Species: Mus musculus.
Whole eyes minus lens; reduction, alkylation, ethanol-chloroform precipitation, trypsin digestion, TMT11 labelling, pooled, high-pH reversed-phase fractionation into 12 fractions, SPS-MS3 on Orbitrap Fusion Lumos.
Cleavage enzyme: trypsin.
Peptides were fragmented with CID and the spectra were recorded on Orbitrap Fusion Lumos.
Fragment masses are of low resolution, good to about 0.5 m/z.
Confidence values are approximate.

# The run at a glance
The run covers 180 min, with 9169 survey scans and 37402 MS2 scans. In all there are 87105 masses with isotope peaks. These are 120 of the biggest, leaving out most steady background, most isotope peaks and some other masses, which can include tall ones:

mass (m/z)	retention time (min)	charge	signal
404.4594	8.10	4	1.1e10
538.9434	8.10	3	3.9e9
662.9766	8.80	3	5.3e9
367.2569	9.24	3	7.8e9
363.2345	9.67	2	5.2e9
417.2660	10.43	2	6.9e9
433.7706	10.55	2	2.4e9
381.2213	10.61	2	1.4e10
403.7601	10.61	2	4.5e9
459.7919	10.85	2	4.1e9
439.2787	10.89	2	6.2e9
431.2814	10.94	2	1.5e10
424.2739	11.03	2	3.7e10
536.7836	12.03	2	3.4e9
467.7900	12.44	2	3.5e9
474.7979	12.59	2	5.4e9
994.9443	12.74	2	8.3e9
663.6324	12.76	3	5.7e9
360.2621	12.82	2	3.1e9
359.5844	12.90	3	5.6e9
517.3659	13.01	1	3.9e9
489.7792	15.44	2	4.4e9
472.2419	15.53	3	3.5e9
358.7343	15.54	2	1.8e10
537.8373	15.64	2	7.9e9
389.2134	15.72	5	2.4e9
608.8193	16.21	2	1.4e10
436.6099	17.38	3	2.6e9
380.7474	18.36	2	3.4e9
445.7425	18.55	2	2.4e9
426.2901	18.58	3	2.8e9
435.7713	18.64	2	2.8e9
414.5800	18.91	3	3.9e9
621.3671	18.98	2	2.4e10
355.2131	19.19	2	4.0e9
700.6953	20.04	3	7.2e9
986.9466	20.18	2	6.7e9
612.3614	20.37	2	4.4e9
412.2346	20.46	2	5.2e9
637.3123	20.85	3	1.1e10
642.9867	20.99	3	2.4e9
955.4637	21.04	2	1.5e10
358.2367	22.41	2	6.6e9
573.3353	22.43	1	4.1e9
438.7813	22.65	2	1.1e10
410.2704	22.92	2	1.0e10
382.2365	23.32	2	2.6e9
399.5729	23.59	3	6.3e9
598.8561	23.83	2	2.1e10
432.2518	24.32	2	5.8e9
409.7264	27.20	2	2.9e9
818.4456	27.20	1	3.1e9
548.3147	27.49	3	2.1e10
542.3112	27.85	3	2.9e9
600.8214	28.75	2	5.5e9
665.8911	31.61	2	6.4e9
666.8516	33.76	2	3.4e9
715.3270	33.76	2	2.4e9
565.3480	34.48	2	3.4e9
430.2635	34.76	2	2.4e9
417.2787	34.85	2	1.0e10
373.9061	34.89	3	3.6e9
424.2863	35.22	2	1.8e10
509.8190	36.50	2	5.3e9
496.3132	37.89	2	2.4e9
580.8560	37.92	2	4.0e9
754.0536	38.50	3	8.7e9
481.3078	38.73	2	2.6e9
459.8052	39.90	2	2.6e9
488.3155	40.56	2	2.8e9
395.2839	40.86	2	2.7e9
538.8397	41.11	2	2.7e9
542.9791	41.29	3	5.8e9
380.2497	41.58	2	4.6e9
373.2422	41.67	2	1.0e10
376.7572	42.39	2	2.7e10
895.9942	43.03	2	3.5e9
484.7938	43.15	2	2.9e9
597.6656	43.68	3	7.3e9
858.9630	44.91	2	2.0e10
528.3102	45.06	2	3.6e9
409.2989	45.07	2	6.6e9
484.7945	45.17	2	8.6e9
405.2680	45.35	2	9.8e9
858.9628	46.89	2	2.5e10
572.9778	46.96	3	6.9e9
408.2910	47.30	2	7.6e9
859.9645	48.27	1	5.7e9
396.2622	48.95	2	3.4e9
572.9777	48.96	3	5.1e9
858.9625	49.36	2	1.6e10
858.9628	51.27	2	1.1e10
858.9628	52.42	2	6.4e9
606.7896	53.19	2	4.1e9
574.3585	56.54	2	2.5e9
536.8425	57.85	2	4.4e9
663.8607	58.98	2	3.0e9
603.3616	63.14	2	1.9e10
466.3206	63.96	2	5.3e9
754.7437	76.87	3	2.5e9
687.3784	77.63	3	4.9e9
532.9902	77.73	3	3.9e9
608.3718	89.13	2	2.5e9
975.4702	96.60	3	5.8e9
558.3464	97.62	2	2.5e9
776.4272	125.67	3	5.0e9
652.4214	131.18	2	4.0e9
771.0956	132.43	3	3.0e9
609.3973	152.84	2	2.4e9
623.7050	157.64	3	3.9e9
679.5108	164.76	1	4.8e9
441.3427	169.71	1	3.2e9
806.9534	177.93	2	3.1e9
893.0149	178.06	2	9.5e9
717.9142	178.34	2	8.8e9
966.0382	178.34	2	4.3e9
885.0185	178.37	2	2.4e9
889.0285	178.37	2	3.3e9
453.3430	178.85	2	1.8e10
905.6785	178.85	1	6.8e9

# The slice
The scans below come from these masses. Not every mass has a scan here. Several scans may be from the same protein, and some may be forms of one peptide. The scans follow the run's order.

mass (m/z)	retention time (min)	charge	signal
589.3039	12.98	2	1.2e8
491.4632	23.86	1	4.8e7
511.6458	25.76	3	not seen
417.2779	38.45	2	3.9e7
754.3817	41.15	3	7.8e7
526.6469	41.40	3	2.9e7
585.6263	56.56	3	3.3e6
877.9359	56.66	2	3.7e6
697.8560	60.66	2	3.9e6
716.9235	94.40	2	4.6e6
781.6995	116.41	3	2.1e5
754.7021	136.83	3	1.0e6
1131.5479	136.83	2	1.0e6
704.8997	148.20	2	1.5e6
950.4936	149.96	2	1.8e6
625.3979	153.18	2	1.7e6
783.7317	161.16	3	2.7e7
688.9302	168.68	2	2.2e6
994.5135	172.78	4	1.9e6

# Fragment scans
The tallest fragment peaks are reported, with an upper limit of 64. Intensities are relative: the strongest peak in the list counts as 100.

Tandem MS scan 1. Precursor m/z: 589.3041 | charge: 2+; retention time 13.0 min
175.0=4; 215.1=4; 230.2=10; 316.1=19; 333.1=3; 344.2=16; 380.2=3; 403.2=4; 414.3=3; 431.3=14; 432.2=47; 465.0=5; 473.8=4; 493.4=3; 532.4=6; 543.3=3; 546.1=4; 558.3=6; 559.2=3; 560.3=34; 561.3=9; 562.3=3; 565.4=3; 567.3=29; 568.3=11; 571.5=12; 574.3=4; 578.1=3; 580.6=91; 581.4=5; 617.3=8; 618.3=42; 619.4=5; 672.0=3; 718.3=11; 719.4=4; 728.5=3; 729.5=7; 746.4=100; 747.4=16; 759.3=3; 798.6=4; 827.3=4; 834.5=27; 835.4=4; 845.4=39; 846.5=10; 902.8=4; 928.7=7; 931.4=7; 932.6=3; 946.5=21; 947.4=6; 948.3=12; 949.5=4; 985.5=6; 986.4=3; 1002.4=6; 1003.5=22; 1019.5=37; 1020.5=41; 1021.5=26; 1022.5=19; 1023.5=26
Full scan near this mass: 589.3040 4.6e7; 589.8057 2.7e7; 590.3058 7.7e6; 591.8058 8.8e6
Sequence: [TMT6plex]-NSEGEVTGR
Assignment confidence: confident
From: Gamma-sarcoglycan (Sgcg, P82348)
What each peak is: 175.0 is y_1, 215.1 is y_2-NH3, 316.1 is y_3-NH3 or a_1, 333.1 is y_3, 344.2 is b_1, 403.2 is a_2, 431.3 is b_2, 432.2 is y_4, 532.4 is a_3, 560.3 is b_3, 561.3 is y_5, 562.3 is y_5 13C, 580.6 is parent-H2O++, 617.3 is b_4, 618.3 is y_6, 619.4 is y_6 13C, 718.3 is a_5, 728.5 is b_5-H2O, 746.4 is b_5, 747.4 is y_7, 834.5 is y_8, 835.4 is y_8 13C, 845.4 is b_6, 846.5 is b_6 13C, 946.5 is b_7, 947.4 is b_7 13C, 985.5 is b_8-H2O, 1003.5 is b_8

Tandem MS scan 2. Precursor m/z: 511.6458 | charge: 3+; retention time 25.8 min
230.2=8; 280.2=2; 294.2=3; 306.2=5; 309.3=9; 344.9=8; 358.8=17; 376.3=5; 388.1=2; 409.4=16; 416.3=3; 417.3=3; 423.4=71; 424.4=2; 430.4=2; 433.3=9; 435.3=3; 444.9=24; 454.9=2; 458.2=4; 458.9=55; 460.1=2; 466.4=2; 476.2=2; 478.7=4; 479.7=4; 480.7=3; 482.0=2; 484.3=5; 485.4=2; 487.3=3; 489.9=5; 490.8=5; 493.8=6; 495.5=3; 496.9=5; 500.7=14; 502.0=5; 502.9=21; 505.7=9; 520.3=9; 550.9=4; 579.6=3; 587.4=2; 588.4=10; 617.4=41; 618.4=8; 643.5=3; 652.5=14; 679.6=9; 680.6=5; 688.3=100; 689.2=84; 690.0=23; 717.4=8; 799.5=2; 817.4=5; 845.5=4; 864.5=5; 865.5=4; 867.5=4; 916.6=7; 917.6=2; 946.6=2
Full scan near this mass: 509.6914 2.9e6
Sequence: [TMT6plex]-K[TMT6plex]EEAPSGK[TMT6plex]
Assignment confidence: confident
From: a variant or close relative of Myosin-4 (Myh4, Q5SX39)
What each peak is: 294.2 is b_1++, 309.3 is y_4++, 344.9 is y_5++, 358.8 is b_2++, 376.3 is y_1, 409.4 is y_6++, 416.3 is y_2-NH3, 423.4 is b_3++, 433.3 is y_2, 458.9 is b_4++, 505.7 is parent-H2O+++, 520.3 is y_3, 550.9 is b_6++, 579.6 is b_7++, 587.4 is b_1, 617.4 is y_4, 618.4 is y_4 13C, 688.3 is y_5, 817.4 is y_6, 845.5 is b_3, 916.6 is b_4, 917.6 is b_4 13C, 946.6 is y_7

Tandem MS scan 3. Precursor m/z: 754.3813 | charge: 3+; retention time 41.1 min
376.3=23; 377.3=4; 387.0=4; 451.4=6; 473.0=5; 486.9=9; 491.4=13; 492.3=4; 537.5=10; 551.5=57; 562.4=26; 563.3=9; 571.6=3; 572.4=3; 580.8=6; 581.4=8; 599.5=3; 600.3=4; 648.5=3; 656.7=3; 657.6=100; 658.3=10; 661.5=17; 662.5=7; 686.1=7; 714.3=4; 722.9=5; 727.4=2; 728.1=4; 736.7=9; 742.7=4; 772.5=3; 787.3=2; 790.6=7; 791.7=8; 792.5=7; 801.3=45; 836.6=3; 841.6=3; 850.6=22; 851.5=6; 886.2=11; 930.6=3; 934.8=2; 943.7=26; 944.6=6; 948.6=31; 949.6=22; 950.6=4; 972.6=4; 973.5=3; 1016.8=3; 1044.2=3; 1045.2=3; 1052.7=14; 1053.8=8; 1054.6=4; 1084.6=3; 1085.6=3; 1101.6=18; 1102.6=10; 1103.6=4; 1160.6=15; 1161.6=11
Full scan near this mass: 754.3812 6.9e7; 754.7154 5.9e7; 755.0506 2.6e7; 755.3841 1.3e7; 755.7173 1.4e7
Sequence: [TMT6plex]-Q[Deamidated]REEQAEPDGTEVADK[TMT6plex]
Assignment confidence: likely
Close rivals: [TMT6plex]-QREEQ[Deamidated]AEPDGTEVADK[TMT6plex], unlikely
From: Myosin-4 (Myh4, Q5SX39) (or a close relative)
What each peak is (top candidate): 376.3 is y_1, 377.3 is y_1 13C, 486.9 is b_6++, 491.4 is y_2, 492.3 is y_2 13C, 551.5 is b_7++, 562.4 is y_3, 563.3 is y_3 13C, 580.8 is y_9++, 657.6 is b_9++, 661.5 is y_4, 662.5 is y_4 13C, 736.7 is b_11++, 772.5 is y_5-H2O, 790.6 is y_5, 801.3 is b_12++, 850.6 is b_13++, 886.2 is b_14++, 930.6 is y_7-H2O, 943.7 is b_15++ or y_15-NH3++, 948.6 is y_7, 949.6 is y_7 13C, 972.6 is b_6, 973.5 is b_6 13C, 1084.6 is b_7-NH3, 1101.6 is b_7, 1102.6 is b_7 13C, 1160.6 is y_9, 1161.6 is y_9 13C

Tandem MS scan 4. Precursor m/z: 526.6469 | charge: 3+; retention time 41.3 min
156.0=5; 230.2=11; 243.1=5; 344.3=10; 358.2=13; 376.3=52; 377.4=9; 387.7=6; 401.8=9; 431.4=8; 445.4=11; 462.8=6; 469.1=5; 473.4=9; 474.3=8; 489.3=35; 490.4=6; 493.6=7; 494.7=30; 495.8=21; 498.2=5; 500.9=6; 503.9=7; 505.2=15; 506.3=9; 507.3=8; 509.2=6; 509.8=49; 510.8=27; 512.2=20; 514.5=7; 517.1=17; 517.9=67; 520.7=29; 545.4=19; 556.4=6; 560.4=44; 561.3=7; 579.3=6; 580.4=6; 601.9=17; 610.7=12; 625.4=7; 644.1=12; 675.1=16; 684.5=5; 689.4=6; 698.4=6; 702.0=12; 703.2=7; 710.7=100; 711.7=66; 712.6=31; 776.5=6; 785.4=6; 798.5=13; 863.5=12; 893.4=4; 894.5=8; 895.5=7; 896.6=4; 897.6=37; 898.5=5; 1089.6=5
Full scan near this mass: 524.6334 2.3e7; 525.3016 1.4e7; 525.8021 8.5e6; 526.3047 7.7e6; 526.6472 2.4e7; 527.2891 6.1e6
Sequence: [TMT6plex]-VRTESSEALK[TMT6plex]
Assignment confidence: confident
From: Microtubule-associated protein 1A (Map1a, Q9QYR6)
What each peak is: 358.2 is b_4++ or y_1-H2O, 376.3 is y_1, 377.4 is y_1 13C, 401.8 is b_5++, 445.4 is b_6++, 489.3 is y_2, 490.4 is y_2 13C, 500.9 is b_7-H2O++, 509.8 is b_7++, 520.7 is parent-H2O+++, 545.4 is b_8++, 560.4 is y_3, 561.3 is y_3 13C, 601.9 is b_9++, 625.4 is y_9++, 689.4 is y_4, 698.4 is b_4-NH3, 776.5 is y_5, 785.4 is b_5-NH3, 863.5 is y_6, 1089.6 is b_8

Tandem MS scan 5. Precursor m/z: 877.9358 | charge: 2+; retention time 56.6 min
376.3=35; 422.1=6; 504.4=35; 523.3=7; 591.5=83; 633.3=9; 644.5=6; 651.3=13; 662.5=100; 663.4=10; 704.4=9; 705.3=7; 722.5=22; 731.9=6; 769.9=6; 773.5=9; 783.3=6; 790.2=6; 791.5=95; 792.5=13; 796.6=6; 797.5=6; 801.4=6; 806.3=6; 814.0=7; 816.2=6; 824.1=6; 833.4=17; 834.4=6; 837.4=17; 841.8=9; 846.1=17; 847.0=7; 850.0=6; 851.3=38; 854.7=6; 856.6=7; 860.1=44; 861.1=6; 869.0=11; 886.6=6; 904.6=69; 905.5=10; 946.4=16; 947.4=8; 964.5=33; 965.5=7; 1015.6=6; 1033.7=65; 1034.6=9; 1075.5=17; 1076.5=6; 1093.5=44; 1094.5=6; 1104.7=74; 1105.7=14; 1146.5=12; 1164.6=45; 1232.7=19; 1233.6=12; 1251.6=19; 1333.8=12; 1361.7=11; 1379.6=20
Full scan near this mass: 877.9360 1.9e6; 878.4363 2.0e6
Sequence: YEETQAELEASQK[TMT6plex]
Assignment confidence: confident
From: Myosin-4 (Myh4, Q5SX39)
What each peak is: 376.3 is y_1, 422.1 is b_3, 504.4 is y_2, 523.3 is b_4, 591.5 is y_3, 633.3 is b_5-H2O, 644.5 is y_4-H2O, 651.3 is b_5, 662.5 is y_4, 663.4 is y_4 13C, 704.4 is b_6-H2O, 731.9 is y_11++, 773.5 is y_5-H2O, 791.5 is y_5, 792.5 is y_5 13C, 796.6 is y_12++, 833.4 is b_7-H2O, 851.3 is b_7, 869.0 is parent-H2O++, 886.6 is y_6-H2O, 904.6 is y_6, 905.5 is y_6 13C, 946.4 is b_8-H2O, 964.5 is b_8, 965.5 is b_8 13C, 1015.6 is y_7-H2O, 1033.7 is y_7, 1034.6 is y_7 13C, 1075.5 is b_9-H2O, 1093.5 is b_9, 1094.5 is b_9 13C, 1104.7 is y_8, 1105.7 is y_8 13C, 1146.5 is b_10-H2O, 1164.6 is b_10, 1232.7 is y_9, 1251.6 is b_11, 1333.8 is y_10, 1361.7 is b_12-H2O, 1379.6 is b_12

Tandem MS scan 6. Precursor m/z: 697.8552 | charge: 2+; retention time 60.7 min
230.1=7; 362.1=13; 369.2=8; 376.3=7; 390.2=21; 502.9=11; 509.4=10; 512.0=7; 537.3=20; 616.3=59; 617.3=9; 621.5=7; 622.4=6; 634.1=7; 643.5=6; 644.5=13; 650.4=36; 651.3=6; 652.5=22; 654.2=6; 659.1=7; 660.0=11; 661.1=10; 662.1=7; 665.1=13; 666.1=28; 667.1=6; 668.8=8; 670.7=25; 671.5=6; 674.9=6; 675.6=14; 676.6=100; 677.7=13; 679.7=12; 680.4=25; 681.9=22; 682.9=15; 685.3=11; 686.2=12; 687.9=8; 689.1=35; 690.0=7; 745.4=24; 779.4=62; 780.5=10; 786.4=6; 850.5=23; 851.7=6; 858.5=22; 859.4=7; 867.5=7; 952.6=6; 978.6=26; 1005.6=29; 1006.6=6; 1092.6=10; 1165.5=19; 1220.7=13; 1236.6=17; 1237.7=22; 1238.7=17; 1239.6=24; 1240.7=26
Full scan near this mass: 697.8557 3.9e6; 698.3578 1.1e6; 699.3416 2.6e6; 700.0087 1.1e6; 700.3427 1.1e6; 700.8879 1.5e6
Sequence: [TMT6plex]-C[Carbamidomethyl]FIEAQNQR
Assignment confidence: confident
From: Tumor necrosis factor alpha-induced protein 3 (Tnfaip3, Q60769)
What each peak is: 362.1 is a_1, 390.2 is b_1, 509.4 is a_2, 537.3 is b_2, 616.3 is y_5, 617.3 is y_5 13C, 650.4 is b_3, 651.3 is b_3 13C, 689.1 is parent-H2O++, 745.4 is y_6, 779.4 is b_4, 780.5 is b_4 13C, 850.5 is b_5, 851.7 is b_5 13C, 858.5 is y_7, 859.4 is y_7 13C, 978.6 is b_6, 1005.6 is y_8, 1006.6 is y_8 13C, 1092.6 is b_7, 1220.7 is b_8

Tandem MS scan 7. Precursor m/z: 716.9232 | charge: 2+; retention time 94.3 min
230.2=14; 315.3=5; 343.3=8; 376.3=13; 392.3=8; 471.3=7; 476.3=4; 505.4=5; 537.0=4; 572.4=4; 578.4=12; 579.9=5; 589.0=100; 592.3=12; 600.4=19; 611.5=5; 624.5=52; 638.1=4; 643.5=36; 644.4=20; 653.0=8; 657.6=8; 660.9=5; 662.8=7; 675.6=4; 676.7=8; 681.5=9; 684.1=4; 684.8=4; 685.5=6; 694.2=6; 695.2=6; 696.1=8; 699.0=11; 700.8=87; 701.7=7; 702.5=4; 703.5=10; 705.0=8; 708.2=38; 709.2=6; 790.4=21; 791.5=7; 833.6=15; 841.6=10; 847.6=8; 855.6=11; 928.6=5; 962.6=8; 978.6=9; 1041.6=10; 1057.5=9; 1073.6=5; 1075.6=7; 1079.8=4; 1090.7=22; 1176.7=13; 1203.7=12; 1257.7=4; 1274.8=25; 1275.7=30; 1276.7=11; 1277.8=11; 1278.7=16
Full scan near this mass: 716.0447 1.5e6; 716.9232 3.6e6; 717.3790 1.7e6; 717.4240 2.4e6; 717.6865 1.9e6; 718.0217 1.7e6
Sequence: [TMT6plex]-IQELQSEK[TMT6plex]
Assignment confidence: probable
From: Rho-associated protein kinase 1 (Rock1, P70335)
What each peak is: 315.3 is a_1, 343.3 is b_1, 376.3 is y_1, 471.3 is b_2, 505.4 is y_2, 572.4 is a_3, 592.3 is y_3, 600.4 is b_3, 685.5 is a_4, 702.5 is y_4-H2O, 703.5 is y_4-NH3, 708.2 is parent-H2O++, 833.6 is y_5, 841.6 is b_5, 928.6 is b_6, 962.6 is y_6, 1057.5 is b_7, 1073.6 is y_7-NH3, 1090.7 is y_7

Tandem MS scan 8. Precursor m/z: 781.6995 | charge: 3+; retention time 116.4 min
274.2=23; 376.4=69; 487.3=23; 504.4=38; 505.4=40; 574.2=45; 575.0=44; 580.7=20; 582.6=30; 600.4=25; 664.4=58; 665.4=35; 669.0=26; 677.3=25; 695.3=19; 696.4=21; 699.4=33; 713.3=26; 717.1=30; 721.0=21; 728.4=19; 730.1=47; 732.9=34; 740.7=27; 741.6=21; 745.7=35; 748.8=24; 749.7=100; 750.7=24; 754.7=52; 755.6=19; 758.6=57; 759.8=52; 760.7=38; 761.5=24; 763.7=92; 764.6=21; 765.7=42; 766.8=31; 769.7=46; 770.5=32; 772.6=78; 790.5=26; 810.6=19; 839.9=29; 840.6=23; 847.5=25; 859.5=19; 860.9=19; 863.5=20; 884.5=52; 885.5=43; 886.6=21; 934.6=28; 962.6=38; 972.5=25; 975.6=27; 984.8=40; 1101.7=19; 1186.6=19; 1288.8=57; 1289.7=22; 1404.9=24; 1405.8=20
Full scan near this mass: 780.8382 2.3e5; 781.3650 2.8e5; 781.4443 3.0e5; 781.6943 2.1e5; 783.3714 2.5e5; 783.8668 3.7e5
Sequence: [TMT6plex]-EC[Carbamidomethyl]GTLGSTM[Oxidation]FEGYC[Carbamidomethyl]QK[TMT6plex] picked at isotope +1
Assignment confidence: confident
From: Tumor necrosis factor alpha-induced protein 3 (Tnfaip3, Q60769)
What each peak is: 376.4 is y_1, 487.3 is y_2-NH3, 504.4 is y_2, 664.4 is y_3, 677.3 is b_4, 721.0 is b_11-H2O++, 730.1 is b_11++, 748.8 is y_10++, 758.6 is b_12++, 790.5 is b_5, 839.9 is b_13++, 847.5 is b_6, 884.5 is y_5, 934.6 is b_7

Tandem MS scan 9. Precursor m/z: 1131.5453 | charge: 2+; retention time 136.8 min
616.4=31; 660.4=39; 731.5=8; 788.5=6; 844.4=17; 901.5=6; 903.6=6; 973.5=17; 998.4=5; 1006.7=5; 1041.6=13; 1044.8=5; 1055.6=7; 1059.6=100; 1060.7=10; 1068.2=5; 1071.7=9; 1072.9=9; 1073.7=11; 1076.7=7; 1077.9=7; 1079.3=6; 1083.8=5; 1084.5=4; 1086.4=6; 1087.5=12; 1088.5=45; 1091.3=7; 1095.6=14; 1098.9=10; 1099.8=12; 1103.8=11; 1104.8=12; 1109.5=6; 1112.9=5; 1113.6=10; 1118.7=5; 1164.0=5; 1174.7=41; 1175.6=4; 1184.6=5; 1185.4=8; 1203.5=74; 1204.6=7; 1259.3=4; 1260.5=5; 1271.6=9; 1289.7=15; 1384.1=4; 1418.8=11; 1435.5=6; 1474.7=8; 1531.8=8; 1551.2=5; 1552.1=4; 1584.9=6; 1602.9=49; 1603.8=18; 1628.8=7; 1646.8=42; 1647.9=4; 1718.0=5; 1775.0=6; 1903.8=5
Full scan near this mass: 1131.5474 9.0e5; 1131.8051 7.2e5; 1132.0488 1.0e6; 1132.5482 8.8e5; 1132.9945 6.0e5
Sequence: [TMT6plex]-EEGDALEDDGTLGDIQVTR
Assignment confidence: confident
From: tRNA (guanine(27)-N(2))-dimethyltransferase (Trmt1l, A2RSY6)
What each peak is: 616.4 is y_5, 660.4 is b_4, 731.5 is y_6 or b_5, 788.5 is y_7, 844.4 is b_6, 901.5 is y_8, 973.5 is b_7, 1041.6 is y_10-H2O, 1059.6 is y_10, 1060.7 is y_10 13C, 1088.5 is b_8, 1174.7 is y_11, 1203.5 is b_9, 1204.6 is b_9 13C, 1260.5 is b_10, 1271.6 is y_12-H2O, 1289.7 is y_12, 1418.8 is y_13, 1474.7 is b_12, 1531.8 is y_14, 1584.9 is y_15-H2O, 1602.9 is y_15, 1603.8 is y_15 13C, 1628.8 is b_14-H2O, 1646.8 is b_14, 1647.9 is b_14 13C, 1775.0 is y_17, 1903.8 is y_18

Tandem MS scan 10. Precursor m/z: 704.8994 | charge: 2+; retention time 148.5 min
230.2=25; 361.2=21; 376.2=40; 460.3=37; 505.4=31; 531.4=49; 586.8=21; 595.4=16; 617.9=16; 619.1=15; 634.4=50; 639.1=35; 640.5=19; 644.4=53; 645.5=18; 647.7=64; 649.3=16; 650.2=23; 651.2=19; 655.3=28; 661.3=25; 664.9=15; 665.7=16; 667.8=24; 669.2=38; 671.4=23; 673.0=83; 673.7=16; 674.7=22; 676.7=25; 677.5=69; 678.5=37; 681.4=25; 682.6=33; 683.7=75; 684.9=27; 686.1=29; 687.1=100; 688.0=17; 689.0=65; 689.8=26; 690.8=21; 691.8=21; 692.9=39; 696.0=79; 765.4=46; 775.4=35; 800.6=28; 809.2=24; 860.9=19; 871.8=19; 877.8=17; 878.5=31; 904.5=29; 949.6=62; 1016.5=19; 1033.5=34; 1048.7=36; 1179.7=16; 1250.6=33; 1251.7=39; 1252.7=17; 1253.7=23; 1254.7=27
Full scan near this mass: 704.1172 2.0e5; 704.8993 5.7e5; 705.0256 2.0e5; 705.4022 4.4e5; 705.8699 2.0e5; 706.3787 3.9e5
Sequence: [TMT6plex]-MVALMQ[Deamidated]EK[TMT6plex]
Assignment confidence: confident
From: Myosin-4 (Myh4, Q5SX39) (or a close relative)
What each peak is: 361.2 is b_1, 376.2 is y_1, 460.3 is b_2, 505.4 is y_2, 531.4 is b_3, 634.4 is y_3, 644.4 is b_4, 645.5 is b_4 13C, 696.0 is parent-H2O++, 765.4 is y_4, 775.4 is b_5, 878.5 is y_5, 904.5 is b_6, 949.6 is y_6, 1016.5 is b_7-NH3, 1033.5 is b_7, 1048.7 is y_7

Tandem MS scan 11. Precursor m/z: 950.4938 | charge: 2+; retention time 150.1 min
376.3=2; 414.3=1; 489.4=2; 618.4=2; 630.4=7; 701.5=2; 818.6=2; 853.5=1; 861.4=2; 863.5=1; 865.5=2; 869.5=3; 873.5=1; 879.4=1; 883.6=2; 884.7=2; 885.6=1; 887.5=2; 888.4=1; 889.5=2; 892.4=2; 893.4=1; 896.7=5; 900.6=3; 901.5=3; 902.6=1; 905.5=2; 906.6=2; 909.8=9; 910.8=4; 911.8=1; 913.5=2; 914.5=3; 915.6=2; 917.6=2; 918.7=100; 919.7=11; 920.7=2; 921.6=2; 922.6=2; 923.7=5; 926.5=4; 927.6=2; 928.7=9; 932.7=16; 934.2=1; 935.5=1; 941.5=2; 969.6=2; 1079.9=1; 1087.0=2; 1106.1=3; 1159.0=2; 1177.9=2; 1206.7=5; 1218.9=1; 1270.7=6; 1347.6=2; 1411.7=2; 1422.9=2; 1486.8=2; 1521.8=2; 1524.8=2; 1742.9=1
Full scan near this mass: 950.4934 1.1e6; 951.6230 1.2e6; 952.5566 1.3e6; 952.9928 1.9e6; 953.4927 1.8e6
Sequence: [TMT6plex]-AITDAAM[Oxidation]M[Dioxidation]AEELK[TMT6plex]
Assignment confidence: possible
From: Myosin-4 (Myh4, Q5SX39) (or a close relative), if the peptide is right
What each peak is: 630.4 is b_4, 901.5 is b_7-H2O, 902.6 is b_7-H2O 13C, 941.5 is parent-H2O++, 1270.7 is y_9, 1486.8 is y_11

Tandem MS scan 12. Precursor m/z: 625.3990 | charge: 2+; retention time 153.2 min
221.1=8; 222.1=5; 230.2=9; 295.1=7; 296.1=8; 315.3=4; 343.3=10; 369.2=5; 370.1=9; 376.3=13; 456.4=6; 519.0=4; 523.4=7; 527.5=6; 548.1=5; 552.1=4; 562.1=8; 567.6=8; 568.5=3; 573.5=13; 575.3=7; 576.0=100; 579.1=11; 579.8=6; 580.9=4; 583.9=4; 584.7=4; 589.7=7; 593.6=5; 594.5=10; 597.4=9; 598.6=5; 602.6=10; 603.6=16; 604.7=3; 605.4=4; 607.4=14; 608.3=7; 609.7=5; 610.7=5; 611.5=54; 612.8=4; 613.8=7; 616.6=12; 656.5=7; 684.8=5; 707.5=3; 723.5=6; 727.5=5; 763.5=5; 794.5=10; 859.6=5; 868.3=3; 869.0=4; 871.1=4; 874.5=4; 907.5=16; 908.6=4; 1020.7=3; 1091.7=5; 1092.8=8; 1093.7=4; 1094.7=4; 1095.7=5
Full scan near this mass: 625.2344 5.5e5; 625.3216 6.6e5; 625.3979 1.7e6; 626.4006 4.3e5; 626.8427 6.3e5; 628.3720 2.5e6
Sequence: [TMT6plex]-IIAEAFK[TMT6plex]
Assignment confidence: confident
From: Whirlin (Whrn, Q80VW5)
What each peak is: 315.3 is a_1, 343.3 is b_1, 376.3 is y_1, 456.4 is b_2, 523.4 is y_2, 527.5 is b_3, 594.5 is y_3, 616.6 is parent-H2O++, 656.5 is b_4, 723.5 is y_4, 727.5 is b_5, 794.5 is y_5, 874.5 is b_6, 907.5 is y_6, 908.6 is y_6 13C

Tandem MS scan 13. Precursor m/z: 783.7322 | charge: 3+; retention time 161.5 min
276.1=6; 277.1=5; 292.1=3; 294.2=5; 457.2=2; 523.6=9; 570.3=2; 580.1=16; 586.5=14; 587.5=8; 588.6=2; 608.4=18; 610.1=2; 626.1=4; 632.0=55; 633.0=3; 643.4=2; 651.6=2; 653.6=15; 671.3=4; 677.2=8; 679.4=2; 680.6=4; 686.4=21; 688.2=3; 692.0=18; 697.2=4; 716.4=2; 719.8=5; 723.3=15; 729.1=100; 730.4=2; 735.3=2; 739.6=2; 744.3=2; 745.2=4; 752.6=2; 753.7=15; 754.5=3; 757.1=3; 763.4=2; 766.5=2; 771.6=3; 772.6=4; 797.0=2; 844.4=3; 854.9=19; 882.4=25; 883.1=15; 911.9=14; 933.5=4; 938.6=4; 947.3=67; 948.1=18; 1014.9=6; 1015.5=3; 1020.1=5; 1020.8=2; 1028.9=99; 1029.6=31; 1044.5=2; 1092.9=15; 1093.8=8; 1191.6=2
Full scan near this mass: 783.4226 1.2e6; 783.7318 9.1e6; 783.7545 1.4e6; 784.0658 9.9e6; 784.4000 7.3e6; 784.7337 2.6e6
Sequence: [TMT6plex]-RQEAPPHIFSISDNAYQF
Assignment confidence: confident
From: Myosin-4 (Myh4, Q5SX39) (or a close relative)
What each peak is: 276.1 is y_2-H2O, 294.2 is y_2, 457.2 is y_3, 523.6 is b_7++, 580.1 is b_8++, 608.4 is b_14+++, 632.0 is b_15+++, 643.4 is b_3, 653.6 is b_9++, 686.4 is b_16+++ or a_4, 729.1 is b_17+++, 753.7 is b_11++, 797.0 is b_12++, 844.4 is y_7, 854.9 is b_13++, 911.9 is b_14++, 947.3 is b_15++, 1028.9 is b_16++, 1044.5 is y_9, 1092.9 is b_17++, 1191.6 is y_10

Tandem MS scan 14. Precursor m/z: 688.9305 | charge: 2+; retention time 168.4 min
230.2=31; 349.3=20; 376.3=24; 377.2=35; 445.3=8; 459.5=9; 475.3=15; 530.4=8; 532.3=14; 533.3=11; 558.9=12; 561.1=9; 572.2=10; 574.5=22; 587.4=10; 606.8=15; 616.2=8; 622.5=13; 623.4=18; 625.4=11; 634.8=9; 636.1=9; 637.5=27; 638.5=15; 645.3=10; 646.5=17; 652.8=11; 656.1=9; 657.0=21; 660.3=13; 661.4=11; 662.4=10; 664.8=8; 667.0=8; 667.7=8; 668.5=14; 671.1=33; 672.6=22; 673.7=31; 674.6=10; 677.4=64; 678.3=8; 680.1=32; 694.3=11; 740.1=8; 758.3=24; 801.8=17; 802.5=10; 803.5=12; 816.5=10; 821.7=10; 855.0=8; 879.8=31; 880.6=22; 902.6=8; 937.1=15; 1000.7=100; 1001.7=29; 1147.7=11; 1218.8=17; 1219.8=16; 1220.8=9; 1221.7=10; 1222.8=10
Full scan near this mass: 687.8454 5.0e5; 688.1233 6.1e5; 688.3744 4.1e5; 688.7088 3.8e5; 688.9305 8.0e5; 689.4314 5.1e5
Sequence: [TMT6plex]-FPSIEVVK[TMT6plex]
Assignment confidence: confident
From: TRAF-interacting protein with FHA domain-containing protein A (Tifa, Q793I8)
What each peak is: 349.3 is a_1, 376.3 is y_1, 377.2 is b_1, 475.3 is y_2, 574.5 is y_3, 646.5 is a_4, 680.1 is parent-H2O++, 803.5 is b_5, 816.5 is y_5, 902.6 is b_6, 1000.7 is y_7

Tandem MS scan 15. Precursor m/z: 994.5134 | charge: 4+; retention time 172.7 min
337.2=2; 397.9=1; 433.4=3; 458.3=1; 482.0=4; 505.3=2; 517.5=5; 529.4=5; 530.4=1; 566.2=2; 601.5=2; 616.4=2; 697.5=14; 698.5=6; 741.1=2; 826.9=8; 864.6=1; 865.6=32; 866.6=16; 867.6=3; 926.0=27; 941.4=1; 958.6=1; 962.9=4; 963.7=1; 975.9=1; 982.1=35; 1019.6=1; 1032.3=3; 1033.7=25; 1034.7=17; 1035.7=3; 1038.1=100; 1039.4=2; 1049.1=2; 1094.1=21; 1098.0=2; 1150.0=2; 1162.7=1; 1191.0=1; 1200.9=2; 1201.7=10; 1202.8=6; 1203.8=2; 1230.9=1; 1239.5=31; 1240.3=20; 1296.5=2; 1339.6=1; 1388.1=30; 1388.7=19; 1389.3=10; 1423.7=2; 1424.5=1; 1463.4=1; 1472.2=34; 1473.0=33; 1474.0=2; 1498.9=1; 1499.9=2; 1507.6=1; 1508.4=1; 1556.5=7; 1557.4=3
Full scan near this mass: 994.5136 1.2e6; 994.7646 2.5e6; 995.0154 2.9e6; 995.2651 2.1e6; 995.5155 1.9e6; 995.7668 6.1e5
Sequence: [TMT6plex]-DLAPAPAPAPAPSLPGNLGDGTLSC[Carbamidomethyl]RPEC[Carbamidomethyl]SGELTK[TMT6plex]
Assignment confidence: probable
From: Microtubule-associated protein 1A (Map1a, Q9QYR6)
What each peak is: 433.4 is b_7++, 482.0 is b_8++, 517.5 is b_9++, 529.4 is b_3, 530.4 is b_3 13C, 601.5 is b_11++, 697.5 is b_5, 698.5 is b_5 13C, 865.6 is b_7, 866.6 is b_7 13C, 1033.7 is b_9, 1034.7 is b_9 13C, 1201.7 is b_11, 1202.8 is b_11 13C, 1239.5 is y_21++, 1388.1 is y_24++, 1388.7 is y_10-NH3, 1472.2 is y_26++

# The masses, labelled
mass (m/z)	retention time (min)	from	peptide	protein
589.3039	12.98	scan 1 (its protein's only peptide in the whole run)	[TMT6plex]-NSEGEVTGR	Sgcg (rests on one peptide)
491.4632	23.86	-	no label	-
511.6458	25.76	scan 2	[TMT6plex]-K[TMT6plex]EEAPSGK[TMT6plex]	a variant or close relative of Myh4
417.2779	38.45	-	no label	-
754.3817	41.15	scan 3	[TMT6plex]-Q[Deamidated]REEQAEPDGTEVADK[TMT6plex] (site uncertain)	Myh4 (or a close relative)
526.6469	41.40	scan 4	[TMT6plex]-VRTESSEALK[TMT6plex]	Map1a
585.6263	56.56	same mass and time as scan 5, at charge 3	YEETQAELEASQK[TMT6plex]	Myh4
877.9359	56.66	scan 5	YEETQAELEASQK[TMT6plex]	Myh4
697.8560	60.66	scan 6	[TMT6plex]-C[Carbamidomethyl]FIEAQNQR	Tnfaip3
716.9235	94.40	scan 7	[TMT6plex]-IQELQSEK[TMT6plex]	Rock1
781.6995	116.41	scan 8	[TMT6plex]-EC[Carbamidomethyl]GTLGSTM[Oxidation]FEGYC[Carbamidomethyl]QK[TMT6plex] picked at isotope +1	Tnfaip3
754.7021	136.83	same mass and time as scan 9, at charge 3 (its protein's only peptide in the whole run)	[TMT6plex]-EEGDALEDDGTLGDIQVTR	Trmt1l (rests on one peptide)
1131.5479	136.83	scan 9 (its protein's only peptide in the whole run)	[TMT6plex]-EEGDALEDDGTLGDIQVTR	Trmt1l (rests on one peptide)
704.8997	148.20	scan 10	[TMT6plex]-MVALMQ[Deamidated]EK[TMT6plex]	Myh4 (or a close relative)
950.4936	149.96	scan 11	[TMT6plex]-AITDAAM[Oxidation]M[Dioxidation]AEELK[TMT6plex] (only a guess)	Myh4 (or a close relative), if the peptide is right
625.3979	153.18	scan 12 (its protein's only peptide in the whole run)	[TMT6plex]-IIAEAFK[TMT6plex]	Whrn (rests on one peptide)
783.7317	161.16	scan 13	[TMT6plex]-RQEAPPHIFSISDNAYQF	Myh4 (or a close relative)
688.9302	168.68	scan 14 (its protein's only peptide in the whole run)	[TMT6plex]-FPSIEVVK[TMT6plex]	Tifa (rests on one peptide)
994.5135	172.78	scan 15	[TMT6plex]-DLAPAPAPAPAPSLPGNLGDGTLSC[Carbamidomethyl]RPEC[Carbamidomethyl]SGELTK[TMT6plex]	Map1a

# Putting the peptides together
- Scans 2, 3, 5, 10 and 13: 5 peptides of Myosin-4 (Myh4, Q5SX39) or of its close relatives. Scan 11 may belong here too.
- Scans 4 and 15: 2 peptides of Microtubule-associated protein 1A (Map1a, Q9QYR6). These scans cover residues 380-389 and 2289-2323 of its 2776 residues.
- Scans 6 and 8: 2 peptides of Tumor necrosis factor alpha-induced protein 3 (Tnfaip3, Q60769). These scans cover residues 646-670 of its 775 residues.